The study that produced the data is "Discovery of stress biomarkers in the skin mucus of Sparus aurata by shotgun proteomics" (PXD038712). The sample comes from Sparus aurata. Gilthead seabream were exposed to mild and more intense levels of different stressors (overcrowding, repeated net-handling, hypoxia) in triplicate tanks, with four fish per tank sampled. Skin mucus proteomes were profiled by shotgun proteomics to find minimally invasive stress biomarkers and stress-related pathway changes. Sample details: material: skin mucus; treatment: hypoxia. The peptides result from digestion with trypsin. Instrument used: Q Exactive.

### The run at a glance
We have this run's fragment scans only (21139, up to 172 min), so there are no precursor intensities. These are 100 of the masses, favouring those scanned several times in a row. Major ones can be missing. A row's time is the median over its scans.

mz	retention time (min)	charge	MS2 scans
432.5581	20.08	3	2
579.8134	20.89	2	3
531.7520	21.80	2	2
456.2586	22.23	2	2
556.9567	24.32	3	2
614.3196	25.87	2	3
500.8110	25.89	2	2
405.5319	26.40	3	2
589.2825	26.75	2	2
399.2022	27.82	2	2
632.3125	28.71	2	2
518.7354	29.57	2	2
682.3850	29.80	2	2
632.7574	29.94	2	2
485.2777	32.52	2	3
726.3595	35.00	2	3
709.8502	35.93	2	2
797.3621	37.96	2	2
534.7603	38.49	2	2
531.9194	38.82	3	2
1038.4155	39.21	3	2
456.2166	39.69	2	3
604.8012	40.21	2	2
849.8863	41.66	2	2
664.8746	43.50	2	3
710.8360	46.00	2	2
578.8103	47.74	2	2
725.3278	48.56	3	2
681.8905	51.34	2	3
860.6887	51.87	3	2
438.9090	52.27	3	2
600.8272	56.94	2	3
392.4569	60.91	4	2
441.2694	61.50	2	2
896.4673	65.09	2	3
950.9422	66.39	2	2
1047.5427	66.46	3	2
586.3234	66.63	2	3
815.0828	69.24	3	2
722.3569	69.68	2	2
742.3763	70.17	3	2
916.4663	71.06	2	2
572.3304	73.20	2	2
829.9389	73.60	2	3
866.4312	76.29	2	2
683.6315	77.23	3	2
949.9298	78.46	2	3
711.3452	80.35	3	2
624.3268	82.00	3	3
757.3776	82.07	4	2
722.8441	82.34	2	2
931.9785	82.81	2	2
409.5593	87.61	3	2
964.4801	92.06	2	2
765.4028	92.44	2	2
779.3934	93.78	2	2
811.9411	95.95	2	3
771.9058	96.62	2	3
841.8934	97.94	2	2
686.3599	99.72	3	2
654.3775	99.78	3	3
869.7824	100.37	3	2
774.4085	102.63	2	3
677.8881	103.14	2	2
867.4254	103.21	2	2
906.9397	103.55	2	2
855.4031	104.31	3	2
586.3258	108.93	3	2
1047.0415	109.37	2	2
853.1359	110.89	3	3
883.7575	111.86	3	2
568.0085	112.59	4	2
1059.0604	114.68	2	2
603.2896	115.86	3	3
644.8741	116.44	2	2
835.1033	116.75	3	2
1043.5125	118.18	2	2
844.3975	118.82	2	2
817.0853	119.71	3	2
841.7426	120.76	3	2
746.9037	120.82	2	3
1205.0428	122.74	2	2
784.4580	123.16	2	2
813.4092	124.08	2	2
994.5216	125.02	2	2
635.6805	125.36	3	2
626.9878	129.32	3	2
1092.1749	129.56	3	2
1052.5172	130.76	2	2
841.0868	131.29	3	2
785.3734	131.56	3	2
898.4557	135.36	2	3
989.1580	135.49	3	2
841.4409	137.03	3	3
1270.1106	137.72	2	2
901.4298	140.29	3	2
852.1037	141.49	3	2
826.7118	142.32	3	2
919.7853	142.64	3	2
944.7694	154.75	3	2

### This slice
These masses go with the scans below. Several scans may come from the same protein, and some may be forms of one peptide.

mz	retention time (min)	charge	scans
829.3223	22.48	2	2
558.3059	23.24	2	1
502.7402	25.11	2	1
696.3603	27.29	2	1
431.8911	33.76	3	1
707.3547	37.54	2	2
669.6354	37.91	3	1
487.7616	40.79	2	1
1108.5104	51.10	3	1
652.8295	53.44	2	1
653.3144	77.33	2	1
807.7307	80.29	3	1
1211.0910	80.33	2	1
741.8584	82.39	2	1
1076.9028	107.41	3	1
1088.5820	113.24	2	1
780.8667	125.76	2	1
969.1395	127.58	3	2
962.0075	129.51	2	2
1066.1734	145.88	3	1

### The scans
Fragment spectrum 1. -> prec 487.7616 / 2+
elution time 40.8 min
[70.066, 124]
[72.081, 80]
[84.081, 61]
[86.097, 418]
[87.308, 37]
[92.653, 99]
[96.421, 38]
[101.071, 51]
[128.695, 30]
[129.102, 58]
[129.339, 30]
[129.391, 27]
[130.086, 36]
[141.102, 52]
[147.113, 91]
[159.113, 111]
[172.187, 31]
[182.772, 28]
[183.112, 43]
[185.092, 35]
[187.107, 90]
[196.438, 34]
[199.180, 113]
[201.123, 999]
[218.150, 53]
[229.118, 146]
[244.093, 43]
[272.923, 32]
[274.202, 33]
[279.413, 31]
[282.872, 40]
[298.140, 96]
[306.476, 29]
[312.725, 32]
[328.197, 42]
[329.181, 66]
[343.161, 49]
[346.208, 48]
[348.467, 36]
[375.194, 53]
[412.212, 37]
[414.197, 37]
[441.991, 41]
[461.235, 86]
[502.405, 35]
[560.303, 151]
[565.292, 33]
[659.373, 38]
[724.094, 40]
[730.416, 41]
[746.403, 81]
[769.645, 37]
ID: DLSVVDQAK
Estimated probability: 99%
Explained peaks:
147.113 y1+
218.150 y2+
346.208 y3+
461.235 y4+
560.303 y5+
659.373 y6+
746.403 y7+
229.118 b2+
129.102 y1-H2O+
130.086 y1-NH3+
328.197 y3-H2O+
329.181 y3-NH3+
298.140 b3-H2O+
201.123 a2+
159.113 internal-SV-CO
187.107 internal-SV
244.093 internal-DQ
343.161 internal-VDQ
414.197 internal-VDQA
72.081 immonium V
84.081 immonium K-NH3
86.097 immonium L/I
101.071 immonium Q

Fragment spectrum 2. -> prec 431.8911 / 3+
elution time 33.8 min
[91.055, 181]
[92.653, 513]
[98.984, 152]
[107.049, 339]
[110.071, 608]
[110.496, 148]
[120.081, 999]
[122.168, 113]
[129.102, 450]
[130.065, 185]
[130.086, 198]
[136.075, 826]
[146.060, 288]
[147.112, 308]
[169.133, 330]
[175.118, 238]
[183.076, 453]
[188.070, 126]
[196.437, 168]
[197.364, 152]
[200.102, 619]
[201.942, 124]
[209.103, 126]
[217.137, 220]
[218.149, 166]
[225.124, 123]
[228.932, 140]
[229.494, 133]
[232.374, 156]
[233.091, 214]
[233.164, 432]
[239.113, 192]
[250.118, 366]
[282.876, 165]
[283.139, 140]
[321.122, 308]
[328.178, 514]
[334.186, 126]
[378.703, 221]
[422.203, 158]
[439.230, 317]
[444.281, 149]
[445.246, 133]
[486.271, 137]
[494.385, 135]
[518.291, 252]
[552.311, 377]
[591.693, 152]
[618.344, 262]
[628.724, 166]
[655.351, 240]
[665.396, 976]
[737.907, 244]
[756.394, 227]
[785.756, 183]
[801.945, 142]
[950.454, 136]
ID: NYFLTHAQTAK
Estimated probability: 99%
Explained peaks:
147.112 y1+
218.149 y2+
518.291 y5+
655.351 y6+
328.178 y6++
756.394 y7+
378.703 y7++
129.102 y1-H2O+
130.086 y1-NH3+
250.118 a2+
110.071 immonium H
120.081 immonium F
136.075 immonium Y

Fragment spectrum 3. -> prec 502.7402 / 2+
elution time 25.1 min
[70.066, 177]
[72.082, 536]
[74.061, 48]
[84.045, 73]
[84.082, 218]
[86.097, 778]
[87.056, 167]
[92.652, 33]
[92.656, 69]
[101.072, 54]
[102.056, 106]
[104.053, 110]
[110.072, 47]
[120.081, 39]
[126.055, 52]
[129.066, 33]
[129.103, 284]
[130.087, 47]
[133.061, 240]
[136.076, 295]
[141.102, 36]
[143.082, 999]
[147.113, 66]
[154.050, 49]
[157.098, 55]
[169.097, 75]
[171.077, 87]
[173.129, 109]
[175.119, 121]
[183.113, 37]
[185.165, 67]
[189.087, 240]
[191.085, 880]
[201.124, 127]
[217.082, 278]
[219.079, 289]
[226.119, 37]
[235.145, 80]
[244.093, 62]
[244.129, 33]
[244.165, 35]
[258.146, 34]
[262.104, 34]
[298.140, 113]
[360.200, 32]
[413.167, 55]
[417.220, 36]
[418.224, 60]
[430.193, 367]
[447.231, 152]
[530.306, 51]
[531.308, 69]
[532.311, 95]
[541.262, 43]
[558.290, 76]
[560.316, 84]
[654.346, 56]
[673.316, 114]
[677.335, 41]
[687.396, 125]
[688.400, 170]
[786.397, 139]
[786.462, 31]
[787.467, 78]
ID: SMLDKPAEN
Estimated probability: 99%
Explained peaks:
133.061 y1+
262.104 y2+
430.193 y4+
558.290 y5+
673.316 y6+
786.397 y7+
219.079 b2+
244.093 y2-H2O+
413.167 y4-NH3+
541.262 y5-NH3+
191.085 a2+
298.140 internal-PAE
70.066 immonium P
84.045 immonium E-H2O
84.082 immonium K-NH3
86.097 immonium L/I
87.056 immonium N
102.056 immonium E
104.053 immonium M

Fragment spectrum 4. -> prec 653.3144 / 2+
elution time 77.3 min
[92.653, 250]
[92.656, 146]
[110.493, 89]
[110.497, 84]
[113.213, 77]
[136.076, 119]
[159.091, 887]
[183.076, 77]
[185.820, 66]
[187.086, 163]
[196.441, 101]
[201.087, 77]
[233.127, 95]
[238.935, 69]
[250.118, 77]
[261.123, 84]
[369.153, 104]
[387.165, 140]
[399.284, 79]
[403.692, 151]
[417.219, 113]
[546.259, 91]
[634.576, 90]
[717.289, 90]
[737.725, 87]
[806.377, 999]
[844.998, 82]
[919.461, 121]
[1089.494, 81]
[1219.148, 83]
ID: EAWLPYEAGNR
Estimated probability: 99%
Explained peaks:
417.219 y4+
546.259 y5+
806.377 y7+
403.692 y7++
919.461 y8+
201.087 b2+
387.165 b3+
183.076 b2-H2O+
369.153 b3-H2O+
233.127 internal-PY-CO
261.123 internal-PY
136.076 immonium Y
159.091 immonium W

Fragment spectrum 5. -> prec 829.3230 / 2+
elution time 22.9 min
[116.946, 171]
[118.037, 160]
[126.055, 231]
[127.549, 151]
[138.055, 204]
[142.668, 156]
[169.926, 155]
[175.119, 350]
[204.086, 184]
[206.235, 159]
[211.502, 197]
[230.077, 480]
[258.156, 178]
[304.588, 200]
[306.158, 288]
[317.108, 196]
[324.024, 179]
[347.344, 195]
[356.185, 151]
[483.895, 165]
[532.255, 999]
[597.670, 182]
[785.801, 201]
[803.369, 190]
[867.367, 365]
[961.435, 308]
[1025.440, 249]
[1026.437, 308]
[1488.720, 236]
ID: NDSDNSGTM[Oxidation]STPEMR
Estimated probability: 99%
Explained peaks:
175.119 y1+
306.158 y2+
532.255 y4+
867.367 y7+
1025.440 y9+
230.077 b2+
317.108 b3+
803.369 y7-CH4SO+
961.435 y9-CH4SO+
1026.437 y9+ M+1

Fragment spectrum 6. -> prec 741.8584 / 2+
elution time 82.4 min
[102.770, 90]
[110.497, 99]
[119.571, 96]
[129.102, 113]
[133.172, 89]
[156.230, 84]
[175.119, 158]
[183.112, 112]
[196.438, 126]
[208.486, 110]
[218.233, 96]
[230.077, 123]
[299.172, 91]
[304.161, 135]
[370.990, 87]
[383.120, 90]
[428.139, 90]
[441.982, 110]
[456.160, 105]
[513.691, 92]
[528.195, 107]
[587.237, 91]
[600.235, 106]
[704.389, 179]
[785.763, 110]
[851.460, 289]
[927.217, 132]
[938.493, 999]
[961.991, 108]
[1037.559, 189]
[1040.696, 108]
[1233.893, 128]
ID: ESDNVSFSTLVER
Estimated probability: 99%
Explained peaks:
175.119 y1+
304.161 y2+
704.389 y6+
851.460 y7+
938.493 y8+
1037.559 y9+
428.139 b4-H2O+
528.195 b5-NH3+
230.077 internal-DN

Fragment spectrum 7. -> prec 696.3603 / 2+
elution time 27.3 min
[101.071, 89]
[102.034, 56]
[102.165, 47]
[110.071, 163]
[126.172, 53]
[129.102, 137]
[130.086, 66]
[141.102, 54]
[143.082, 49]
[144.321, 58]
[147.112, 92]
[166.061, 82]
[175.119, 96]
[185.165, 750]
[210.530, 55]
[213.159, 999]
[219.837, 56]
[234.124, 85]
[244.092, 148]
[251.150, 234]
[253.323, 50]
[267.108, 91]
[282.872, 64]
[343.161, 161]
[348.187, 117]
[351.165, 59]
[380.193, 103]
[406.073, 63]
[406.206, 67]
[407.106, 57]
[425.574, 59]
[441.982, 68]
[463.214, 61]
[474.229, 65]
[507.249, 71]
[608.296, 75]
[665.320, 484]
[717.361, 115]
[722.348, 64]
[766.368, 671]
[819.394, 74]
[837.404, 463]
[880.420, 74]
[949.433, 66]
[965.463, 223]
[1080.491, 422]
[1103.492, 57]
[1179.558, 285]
ID: VLVDQATGTTGSSR
Estimated probability: 99%
Explained peaks:
175.119 y1+
406.206 y4+
507.249 y5+
608.296 y6+
665.320 y7+
766.368 y8+
837.404 y9+
965.463 y10+
1080.491 y11+
1179.558 y12+
213.159 b2+
819.394 y9-H2O+
474.229 y10-H2O++
185.165 a2+
244.092 internal-DQ
343.161 internal-VDQ
101.071 immonium Q

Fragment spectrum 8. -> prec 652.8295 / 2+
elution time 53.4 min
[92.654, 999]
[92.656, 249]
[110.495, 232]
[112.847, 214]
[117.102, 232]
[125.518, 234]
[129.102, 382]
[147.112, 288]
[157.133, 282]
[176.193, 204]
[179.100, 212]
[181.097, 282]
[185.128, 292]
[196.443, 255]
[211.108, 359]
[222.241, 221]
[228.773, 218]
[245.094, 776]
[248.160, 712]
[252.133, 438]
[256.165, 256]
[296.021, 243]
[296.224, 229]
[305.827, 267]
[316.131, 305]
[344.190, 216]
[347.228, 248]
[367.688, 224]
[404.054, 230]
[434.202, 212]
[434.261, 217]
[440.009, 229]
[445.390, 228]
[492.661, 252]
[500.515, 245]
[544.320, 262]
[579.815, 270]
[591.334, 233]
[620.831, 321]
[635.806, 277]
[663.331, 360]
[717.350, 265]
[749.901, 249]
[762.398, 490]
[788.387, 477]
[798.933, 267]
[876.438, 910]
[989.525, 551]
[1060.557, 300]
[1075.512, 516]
ID: M[Oxidation]PAINVNDSVTK
Estimated probability: 99%
Explained peaks:
147.112 y1+
248.160 y2+
347.228 y3+
434.261 y4+
663.331 y6+
762.398 y7+
876.438 y8+
989.525 y9+
1060.557 y10+
245.094 b2+
316.131 b3+
129.102 y1-H2O+
181.097 b2-CH4SO+
252.133 b3-CH4SO+
620.831 prec-CH4SO++

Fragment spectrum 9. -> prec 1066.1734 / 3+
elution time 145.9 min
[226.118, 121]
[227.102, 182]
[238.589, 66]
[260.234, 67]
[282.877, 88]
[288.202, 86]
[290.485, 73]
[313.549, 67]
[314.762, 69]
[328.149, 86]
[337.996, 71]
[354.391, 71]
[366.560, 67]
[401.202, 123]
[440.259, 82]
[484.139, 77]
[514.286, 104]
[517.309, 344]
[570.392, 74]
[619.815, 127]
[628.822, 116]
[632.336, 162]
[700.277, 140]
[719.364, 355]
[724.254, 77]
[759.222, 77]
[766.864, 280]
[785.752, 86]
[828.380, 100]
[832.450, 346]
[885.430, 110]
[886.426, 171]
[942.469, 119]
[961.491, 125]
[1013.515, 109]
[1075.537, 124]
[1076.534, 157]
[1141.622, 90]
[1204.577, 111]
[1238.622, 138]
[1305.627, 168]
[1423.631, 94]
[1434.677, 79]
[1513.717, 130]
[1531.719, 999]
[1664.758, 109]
ID: VTEAIEEGIAAATMFMPETENELSDTQLR
Estimated probability: 99%
Explained peaks:
288.202 y2+
517.309 y4+
632.336 y5+
719.364 y6+
832.450 y7+
961.491 y8+
1075.537 y9+
1204.577 y10+
1305.627 y11+
1434.677 y12+
1531.719 y13+
401.202 b4+
514.286 b5+
942.469 b9+
1013.515 b10+
1513.717 y13-H2O+
1238.622 b13-H2O+
227.102 internal-PE
328.149 internal-PET
700.277 internal-PETENE
1076.534 y9+ M+1

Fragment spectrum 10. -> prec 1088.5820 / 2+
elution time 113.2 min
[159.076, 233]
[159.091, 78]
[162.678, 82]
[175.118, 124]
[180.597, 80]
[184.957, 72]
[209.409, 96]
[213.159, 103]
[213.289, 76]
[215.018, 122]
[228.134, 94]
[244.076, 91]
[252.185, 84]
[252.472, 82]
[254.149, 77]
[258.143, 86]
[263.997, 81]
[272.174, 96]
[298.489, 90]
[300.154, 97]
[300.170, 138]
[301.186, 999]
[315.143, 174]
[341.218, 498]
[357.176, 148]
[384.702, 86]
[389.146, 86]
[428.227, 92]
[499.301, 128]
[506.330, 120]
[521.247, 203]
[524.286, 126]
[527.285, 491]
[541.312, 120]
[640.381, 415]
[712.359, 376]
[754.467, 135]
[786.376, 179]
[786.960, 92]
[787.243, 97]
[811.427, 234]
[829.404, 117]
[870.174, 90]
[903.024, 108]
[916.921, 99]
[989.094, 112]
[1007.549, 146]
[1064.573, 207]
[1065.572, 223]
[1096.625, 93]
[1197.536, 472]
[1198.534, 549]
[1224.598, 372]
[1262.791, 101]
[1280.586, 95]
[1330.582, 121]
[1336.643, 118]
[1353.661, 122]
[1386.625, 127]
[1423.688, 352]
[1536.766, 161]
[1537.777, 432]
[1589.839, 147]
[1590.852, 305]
ID: LVQWIIAQC[Carbamidomethyl]GPVVGQPEPGK
Estimated probability: 99%
Explained peaks:
301.186 y3+
527.285 y5+
712.359 y7+
811.427 y8+
1007.549 y10+
1064.573 y11+
1224.598 y12+
1423.688 y14+
1536.766 y15+
213.159 b2+
341.218 b3+
640.381 b5+
254.149 internal-GPV
428.227 internal-QWI
541.312 internal-QWII
159.091 immonium W
1065.572 y11+ M+1

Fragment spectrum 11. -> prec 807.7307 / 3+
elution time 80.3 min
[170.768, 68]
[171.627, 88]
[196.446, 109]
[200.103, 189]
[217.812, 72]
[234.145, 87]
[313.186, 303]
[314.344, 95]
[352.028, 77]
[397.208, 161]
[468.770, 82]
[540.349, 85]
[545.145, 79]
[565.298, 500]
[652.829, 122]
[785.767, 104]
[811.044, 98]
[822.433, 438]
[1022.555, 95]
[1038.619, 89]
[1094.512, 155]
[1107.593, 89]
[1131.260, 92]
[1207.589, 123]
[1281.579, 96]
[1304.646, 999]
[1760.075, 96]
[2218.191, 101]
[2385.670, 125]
ID: TSAGSQSSFLGSSTTTVGTVPAYSK
Estimated probability: 60%
Runners-up: other (40%)
Explained peaks:
234.145 y2+
397.208 y3+
565.298 y5+
822.433 y8+
1022.555 y10+

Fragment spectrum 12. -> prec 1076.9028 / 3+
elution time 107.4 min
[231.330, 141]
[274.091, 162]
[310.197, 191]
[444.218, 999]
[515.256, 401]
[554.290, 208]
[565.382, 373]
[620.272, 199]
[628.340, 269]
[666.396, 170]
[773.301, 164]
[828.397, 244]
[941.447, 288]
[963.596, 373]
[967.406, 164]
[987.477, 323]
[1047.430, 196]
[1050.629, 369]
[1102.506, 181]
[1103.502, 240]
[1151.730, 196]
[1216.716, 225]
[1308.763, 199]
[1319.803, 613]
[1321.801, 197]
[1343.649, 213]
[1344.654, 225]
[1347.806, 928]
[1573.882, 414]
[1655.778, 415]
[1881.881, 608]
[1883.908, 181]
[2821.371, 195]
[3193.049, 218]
ID: IRPVVPSTLSPSIPEPSQQLDTEELAPGDR
Estimated probability: 90%
Explained peaks:
444.218 y4+
515.256 y5+
628.340 y6+
987.477 y9+
1102.506 y10+
1343.649 y12+
1655.778 y15+
828.397 y15++
1881.881 y17+
941.447 y17++
565.382 b5+
963.596 b9+
1050.629 b10+
1347.806 b13+
1573.882 b15+
1216.716 b12-H2O+
1319.803 a13+
554.290 internal-PSQQL
1103.502 y10+ M+1
1344.654 y12+ M+1

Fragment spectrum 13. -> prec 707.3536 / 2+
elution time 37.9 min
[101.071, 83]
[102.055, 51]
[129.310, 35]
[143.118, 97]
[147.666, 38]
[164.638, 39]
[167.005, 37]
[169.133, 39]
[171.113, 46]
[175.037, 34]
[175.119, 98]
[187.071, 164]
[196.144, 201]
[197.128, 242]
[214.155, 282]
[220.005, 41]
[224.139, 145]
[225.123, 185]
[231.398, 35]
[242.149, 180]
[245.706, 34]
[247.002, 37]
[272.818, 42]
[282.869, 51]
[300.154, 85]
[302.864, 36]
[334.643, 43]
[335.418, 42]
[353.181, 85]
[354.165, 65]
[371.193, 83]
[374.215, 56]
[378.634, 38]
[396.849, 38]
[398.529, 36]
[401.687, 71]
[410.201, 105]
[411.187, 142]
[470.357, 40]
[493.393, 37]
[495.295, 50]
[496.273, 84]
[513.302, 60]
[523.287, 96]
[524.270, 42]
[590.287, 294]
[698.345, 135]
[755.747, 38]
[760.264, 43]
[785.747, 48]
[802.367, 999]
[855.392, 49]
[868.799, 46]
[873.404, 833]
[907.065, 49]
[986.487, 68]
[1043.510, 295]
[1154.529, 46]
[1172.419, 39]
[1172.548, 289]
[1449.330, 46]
ID: QLEGIAPDSEQAR
Estimated probability: 99%
Explained peaks:
175.119 y1+
374.215 y3+
590.287 y5+
802.367 y7+
401.687 y7++
873.404 y8+
986.487 y9+
1043.510 y10+
1172.548 y11+
242.149 b2+
371.193 b3+
855.392 y8-H2O+
224.139 b2-H2O+
225.123 b2-NH3+
353.181 b3-H2O+
354.165 b3-NH3+
410.201 b4-H2O+
411.187 b4-NH3+
523.287 b5-H2O+
524.270 b5-NH3+
101.071 a1+
214.155 a2+
698.345 prec-H2O++
143.118 internal-GI-CO
171.113 internal-GI
187.071 internal-EG
300.154 internal-LEG
102.055 immonium E

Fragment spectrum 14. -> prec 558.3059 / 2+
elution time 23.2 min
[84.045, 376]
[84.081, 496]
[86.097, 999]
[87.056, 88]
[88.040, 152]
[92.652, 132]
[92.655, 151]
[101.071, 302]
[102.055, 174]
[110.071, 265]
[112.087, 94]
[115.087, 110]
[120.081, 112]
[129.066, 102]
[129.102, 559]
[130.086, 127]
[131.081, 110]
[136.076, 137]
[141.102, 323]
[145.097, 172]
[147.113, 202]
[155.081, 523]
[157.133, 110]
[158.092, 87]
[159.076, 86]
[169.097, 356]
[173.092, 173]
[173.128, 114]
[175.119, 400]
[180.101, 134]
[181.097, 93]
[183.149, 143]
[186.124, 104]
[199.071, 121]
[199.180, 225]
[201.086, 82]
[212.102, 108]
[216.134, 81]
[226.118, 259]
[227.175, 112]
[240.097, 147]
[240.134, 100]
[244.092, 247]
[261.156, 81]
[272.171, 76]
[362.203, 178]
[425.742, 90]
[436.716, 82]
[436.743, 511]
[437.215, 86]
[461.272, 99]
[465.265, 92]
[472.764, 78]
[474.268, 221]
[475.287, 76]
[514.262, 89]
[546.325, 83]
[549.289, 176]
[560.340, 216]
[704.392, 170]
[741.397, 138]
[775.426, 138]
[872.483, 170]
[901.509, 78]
ID: ATAPAGTALSAGK
Estimated probability: 99%
Explained peaks:
147.113 y1+
362.203 y4+
475.287 y5+
546.325 y6+
704.392 y8+
775.426 y9+
872.483 y10+
436.743 y10++
173.092 b2+
129.102 y1-H2O+
130.086 y1-NH3+
186.124 y2-H2O+
155.081 b2-H2O+
226.118 b3-H2O+
145.097 a2+
216.134 a3+
240.134 internal-APA
84.081 immonium K-NH3
86.097 immonium L/I

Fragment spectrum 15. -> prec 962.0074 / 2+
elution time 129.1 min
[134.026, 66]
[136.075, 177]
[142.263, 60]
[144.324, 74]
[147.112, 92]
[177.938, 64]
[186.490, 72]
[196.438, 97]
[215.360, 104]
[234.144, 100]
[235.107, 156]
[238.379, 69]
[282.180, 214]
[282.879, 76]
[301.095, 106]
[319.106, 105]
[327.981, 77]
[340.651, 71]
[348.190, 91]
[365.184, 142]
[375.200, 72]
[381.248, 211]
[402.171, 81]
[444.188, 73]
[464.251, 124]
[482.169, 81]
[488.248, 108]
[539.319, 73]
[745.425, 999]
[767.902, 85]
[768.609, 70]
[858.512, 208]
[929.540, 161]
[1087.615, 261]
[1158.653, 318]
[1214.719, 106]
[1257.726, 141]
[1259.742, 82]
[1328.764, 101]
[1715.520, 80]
ID: YAIC[Carbamidomethyl]SAVAASAIPALVMSK
Estimated probability: 99%
Explained peaks:
147.112 y1+
234.144 y2+
365.184 y3+
464.251 y4+
745.425 y7+
858.512 y8+
929.540 y9+
1087.615 y11+
1158.653 y12+
1257.726 y13+
1328.764 y14+
235.107 b2+
348.190 b3+
282.180 internal-AIP
301.095 internal-C[Carbamidomethyl]SA-H2O
319.106 internal-C[Carbamidomethyl]SA
381.248 internal-PALV
136.075 immonium Y

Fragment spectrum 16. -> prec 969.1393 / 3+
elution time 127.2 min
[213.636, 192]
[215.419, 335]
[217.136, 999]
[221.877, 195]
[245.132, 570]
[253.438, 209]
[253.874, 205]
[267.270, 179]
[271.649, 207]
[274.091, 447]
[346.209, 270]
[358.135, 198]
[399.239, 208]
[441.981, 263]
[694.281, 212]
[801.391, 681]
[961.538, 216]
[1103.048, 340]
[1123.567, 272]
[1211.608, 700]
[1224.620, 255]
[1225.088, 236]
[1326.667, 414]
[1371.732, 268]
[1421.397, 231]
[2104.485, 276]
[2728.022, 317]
ID: LMVDGNAIAVYQC[Carbamidomethyl]MKPAEIPWGDAGAK
Estimated probability: 60%
Runners-up: other (40%)
Explained peaks:
346.209 y4+
801.391 y8+
1211.608 y12+
1103.048 y20++
245.132 b2+
217.136 a2+
358.135 internal-DGNA

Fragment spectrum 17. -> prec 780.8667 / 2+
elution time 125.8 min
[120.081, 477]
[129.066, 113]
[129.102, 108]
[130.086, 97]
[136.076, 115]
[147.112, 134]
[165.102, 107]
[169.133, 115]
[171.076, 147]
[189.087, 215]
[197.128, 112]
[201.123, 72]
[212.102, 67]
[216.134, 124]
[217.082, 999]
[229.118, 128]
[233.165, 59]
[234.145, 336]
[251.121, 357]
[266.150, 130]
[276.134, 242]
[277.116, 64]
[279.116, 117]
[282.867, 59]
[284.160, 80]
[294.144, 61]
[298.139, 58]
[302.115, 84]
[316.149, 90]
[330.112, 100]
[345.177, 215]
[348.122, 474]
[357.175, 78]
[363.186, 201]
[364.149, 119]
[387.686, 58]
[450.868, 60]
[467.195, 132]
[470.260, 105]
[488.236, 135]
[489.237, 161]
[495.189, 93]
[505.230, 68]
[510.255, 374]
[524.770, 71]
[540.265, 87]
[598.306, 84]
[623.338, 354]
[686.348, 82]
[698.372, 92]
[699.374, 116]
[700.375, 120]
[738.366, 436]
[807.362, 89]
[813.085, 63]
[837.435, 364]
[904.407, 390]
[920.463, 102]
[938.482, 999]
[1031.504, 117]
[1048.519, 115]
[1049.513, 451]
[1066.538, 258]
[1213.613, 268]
ID: TDMFQTVDLFESK
Estimated probability: 99%
Explained peaks:
147.112 y1+
234.145 y2+
363.186 y3+
510.255 y4+
623.338 y5+
738.366 y6+
837.435 y7+
938.482 y8+
1066.538 y9+
1213.613 y10+
217.082 b2+
348.122 b3+
495.189 b4+
129.102 y1-H2O+
130.086 y1-NH3+
216.134 y2-H2O+
345.177 y3-H2O+
920.463 y8-H2O+
1048.519 y9-H2O+
1049.513 y9-NH3+
524.770 y9-H2O++
598.306 y10-H2O++
330.112 b3-H2O+
189.087 a2+
467.195 a4+
201.123 internal-TV
229.118 internal-DL
251.121 internal-MF-CO
276.134 internal-FQ
277.116 internal-FE
279.116 internal-MF
298.139 internal-TVD-H2O
316.149 internal-TVD
364.149 internal-FES
505.230 internal-DLFE
120.081 immonium F

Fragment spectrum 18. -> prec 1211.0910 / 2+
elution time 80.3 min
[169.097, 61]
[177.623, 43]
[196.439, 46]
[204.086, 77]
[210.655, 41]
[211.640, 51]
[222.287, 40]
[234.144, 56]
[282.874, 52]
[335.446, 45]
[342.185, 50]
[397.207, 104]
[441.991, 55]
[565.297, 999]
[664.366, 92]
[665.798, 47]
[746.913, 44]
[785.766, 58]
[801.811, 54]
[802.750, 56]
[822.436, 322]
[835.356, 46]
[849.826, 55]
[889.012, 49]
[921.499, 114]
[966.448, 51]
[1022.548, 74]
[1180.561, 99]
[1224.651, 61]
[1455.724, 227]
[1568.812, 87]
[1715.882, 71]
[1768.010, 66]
ID: TSAGSQSSFLGSSTTTVGTVPAYSK
Estimated probability: 90%
Explained peaks:
234.144 y2+
397.207 y3+
565.297 y5+
664.366 y6+
822.436 y8+
921.499 y9+
1022.548 y10+
1224.651 y12+
1455.724 y15+
1568.812 y16+
1715.882 y17+
966.448 b10+
835.356 b9-H2O+
169.097 internal-PA

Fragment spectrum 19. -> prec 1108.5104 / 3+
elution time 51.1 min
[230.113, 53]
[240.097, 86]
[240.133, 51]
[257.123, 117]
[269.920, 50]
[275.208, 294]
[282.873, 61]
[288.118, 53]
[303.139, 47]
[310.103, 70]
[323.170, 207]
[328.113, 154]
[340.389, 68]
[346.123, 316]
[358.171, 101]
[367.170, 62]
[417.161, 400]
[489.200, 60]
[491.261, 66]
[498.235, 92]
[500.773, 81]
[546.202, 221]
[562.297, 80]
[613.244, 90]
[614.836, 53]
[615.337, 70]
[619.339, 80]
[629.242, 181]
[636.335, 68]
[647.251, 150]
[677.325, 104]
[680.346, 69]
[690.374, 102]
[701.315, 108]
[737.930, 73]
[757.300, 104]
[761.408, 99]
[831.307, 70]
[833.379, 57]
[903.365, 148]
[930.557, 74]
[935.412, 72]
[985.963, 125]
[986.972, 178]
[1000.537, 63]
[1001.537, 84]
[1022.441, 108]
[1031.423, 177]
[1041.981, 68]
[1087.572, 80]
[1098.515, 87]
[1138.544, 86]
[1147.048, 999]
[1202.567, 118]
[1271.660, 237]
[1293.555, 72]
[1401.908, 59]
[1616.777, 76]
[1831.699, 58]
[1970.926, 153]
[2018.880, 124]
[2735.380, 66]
ID: [Acetyl]-SSEAETQQQPPQPAADEESPSSPAAAASAADKK
Estimated probability: 99%
Explained peaks:
275.208 y2+
619.339 y6+
690.374 y7+
761.408 y8+
1000.537 y11+
500.773 y11++
1087.572 y12+
1271.660 y14+
636.335 y14++
1616.777 y17+
1970.926 y21+
985.963 y21++
1098.515 y23++
1147.048 y24++
346.123 b3+
417.161 b4+
546.202 b5+
647.251 b6+
903.365 b8+
1031.423 b9+
1138.544 y24-NH3++
1202.567 y25-NH3++
328.113 b3-H2O+
629.242 b6-H2O+
757.300 b7-H2O+
230.113 internal-TQ
240.133 internal-PAA
257.123 internal-QQ
288.118 internal-SEA
323.170 internal-QPP
358.171 internal-TQQ
491.261 internal-PPQPA
562.297 internal-PPQPAA
613.244 internal-PAADEE

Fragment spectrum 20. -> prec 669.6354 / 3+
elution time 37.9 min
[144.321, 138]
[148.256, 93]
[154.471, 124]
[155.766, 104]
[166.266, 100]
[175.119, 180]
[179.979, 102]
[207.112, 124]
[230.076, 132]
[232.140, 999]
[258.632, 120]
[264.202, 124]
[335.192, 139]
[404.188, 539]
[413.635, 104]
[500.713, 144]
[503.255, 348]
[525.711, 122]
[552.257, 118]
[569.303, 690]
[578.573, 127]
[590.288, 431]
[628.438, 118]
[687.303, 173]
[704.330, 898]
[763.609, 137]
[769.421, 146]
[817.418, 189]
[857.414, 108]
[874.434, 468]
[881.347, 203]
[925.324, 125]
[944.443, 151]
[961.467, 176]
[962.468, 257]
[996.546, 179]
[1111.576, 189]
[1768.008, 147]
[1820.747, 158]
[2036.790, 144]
ID: N[Deamidated]SHNRSDSFSGINSVGDGR
Estimated probability: 55%
Runners-up: NSHN[Deamidated]RSDSFSGINSVGDGR (30%)
Explained peaks for the leading candidate:
175.119 y1+
232.140 y2+
404.188 y4+
503.255 y5+
590.288 y6+
704.330 y7+
817.418 y8+
874.434 y9+
961.467 y10+
687.303 y7-NH3+
857.414 y9-NH3+
944.443 y10-NH3+
881.347 b8-H2O+
230.076 internal-GDG

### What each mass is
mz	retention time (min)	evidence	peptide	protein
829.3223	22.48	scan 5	NDSDNSGTM[Oxidation]STPEMR	calpain-2 (U5YQL7)
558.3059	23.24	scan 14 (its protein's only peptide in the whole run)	ATAPAGTALSAGK	INPP5J (rests on one peptide)
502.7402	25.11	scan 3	SMLDKPAEN	PAFAH1B3
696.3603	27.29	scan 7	VLVDQATGTTGSSR	ELAVL1
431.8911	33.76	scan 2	NYFLTHAQTAK	calpain-2 (U5YQL7)
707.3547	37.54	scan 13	QLEGIAPDSEQAR	DSP
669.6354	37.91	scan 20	N[Deamidated]SHNRSDSFSGINSVGDGR (uncertain)	GFPT2
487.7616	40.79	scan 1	DLSVVDQAK	ENO1
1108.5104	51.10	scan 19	[Acetyl]-SSEAETQQQPPQPAADEESPSSPAAAASAADKK	YBX1
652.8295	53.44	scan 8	M[Oxidation]PAINVNDSVTK	AHCY
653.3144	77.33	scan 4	EAWLPYEAGNR	DSP
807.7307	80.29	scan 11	TSAGSQSSFLGSSTTTVGTVPAYSK (uncertain)	Desmoglein-2-like (A0A671UTI0), if the peptide is right
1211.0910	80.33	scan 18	TSAGSQSSFLGSSTTTVGTVPAYSK	Desmoglein-2-like (A0A671UTI0)
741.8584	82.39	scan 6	ESDNVSFSTLVER	GFPT2
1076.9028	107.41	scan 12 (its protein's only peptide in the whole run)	IRPVVPSTLSPSIPEPSQQLDTEELAPGDR	cyldl (rests on one peptide)
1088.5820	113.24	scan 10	LVQWIIAQC[Carbamidomethyl]GPVVGQPEPGK	TAGLN
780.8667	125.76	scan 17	TDMFQTVDLFESK	TAGLN
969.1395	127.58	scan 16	LMVDGNAIAVYQC[Carbamidomethyl]MKPAEIPWGDAGAK (uncertain)	GAPDHS, if the peptide is right
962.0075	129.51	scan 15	YAIC[Carbamidomethyl]SAVAASAIPALVMSK	RPL4
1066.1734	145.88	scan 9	VTEAIEEGIAAATMFMPETENELSDTQLR	5'-nucleotidase, cytosolic IB b (A0A671Y2P5)

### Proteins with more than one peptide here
- Scans 2 and 5: 2 peptides of calpain-2 (U5YQL7). These scans cover residues 448-458 and 611-625 of its 697 residues.
- Scans 4 and 13: 2 peptides of Desmoplakin (DSP, A0A671Y523). These scans cover residues 736-748 and 2562-2572 of its 2715 residues.
- Scans 6 and 20: 2 peptides of glutamine--fructose-6-phosphate transaminase (isomerizing) (GFPT2, A0A671WFI5). These scans cover residues 164-176 and 239-257 of its 685 residues.
- Scans 10 and 17: 2 peptides of Transgelin (TAGLN, A0A671X4V3). These scans cover residues 40-59 and 117-129 of its 212 residues.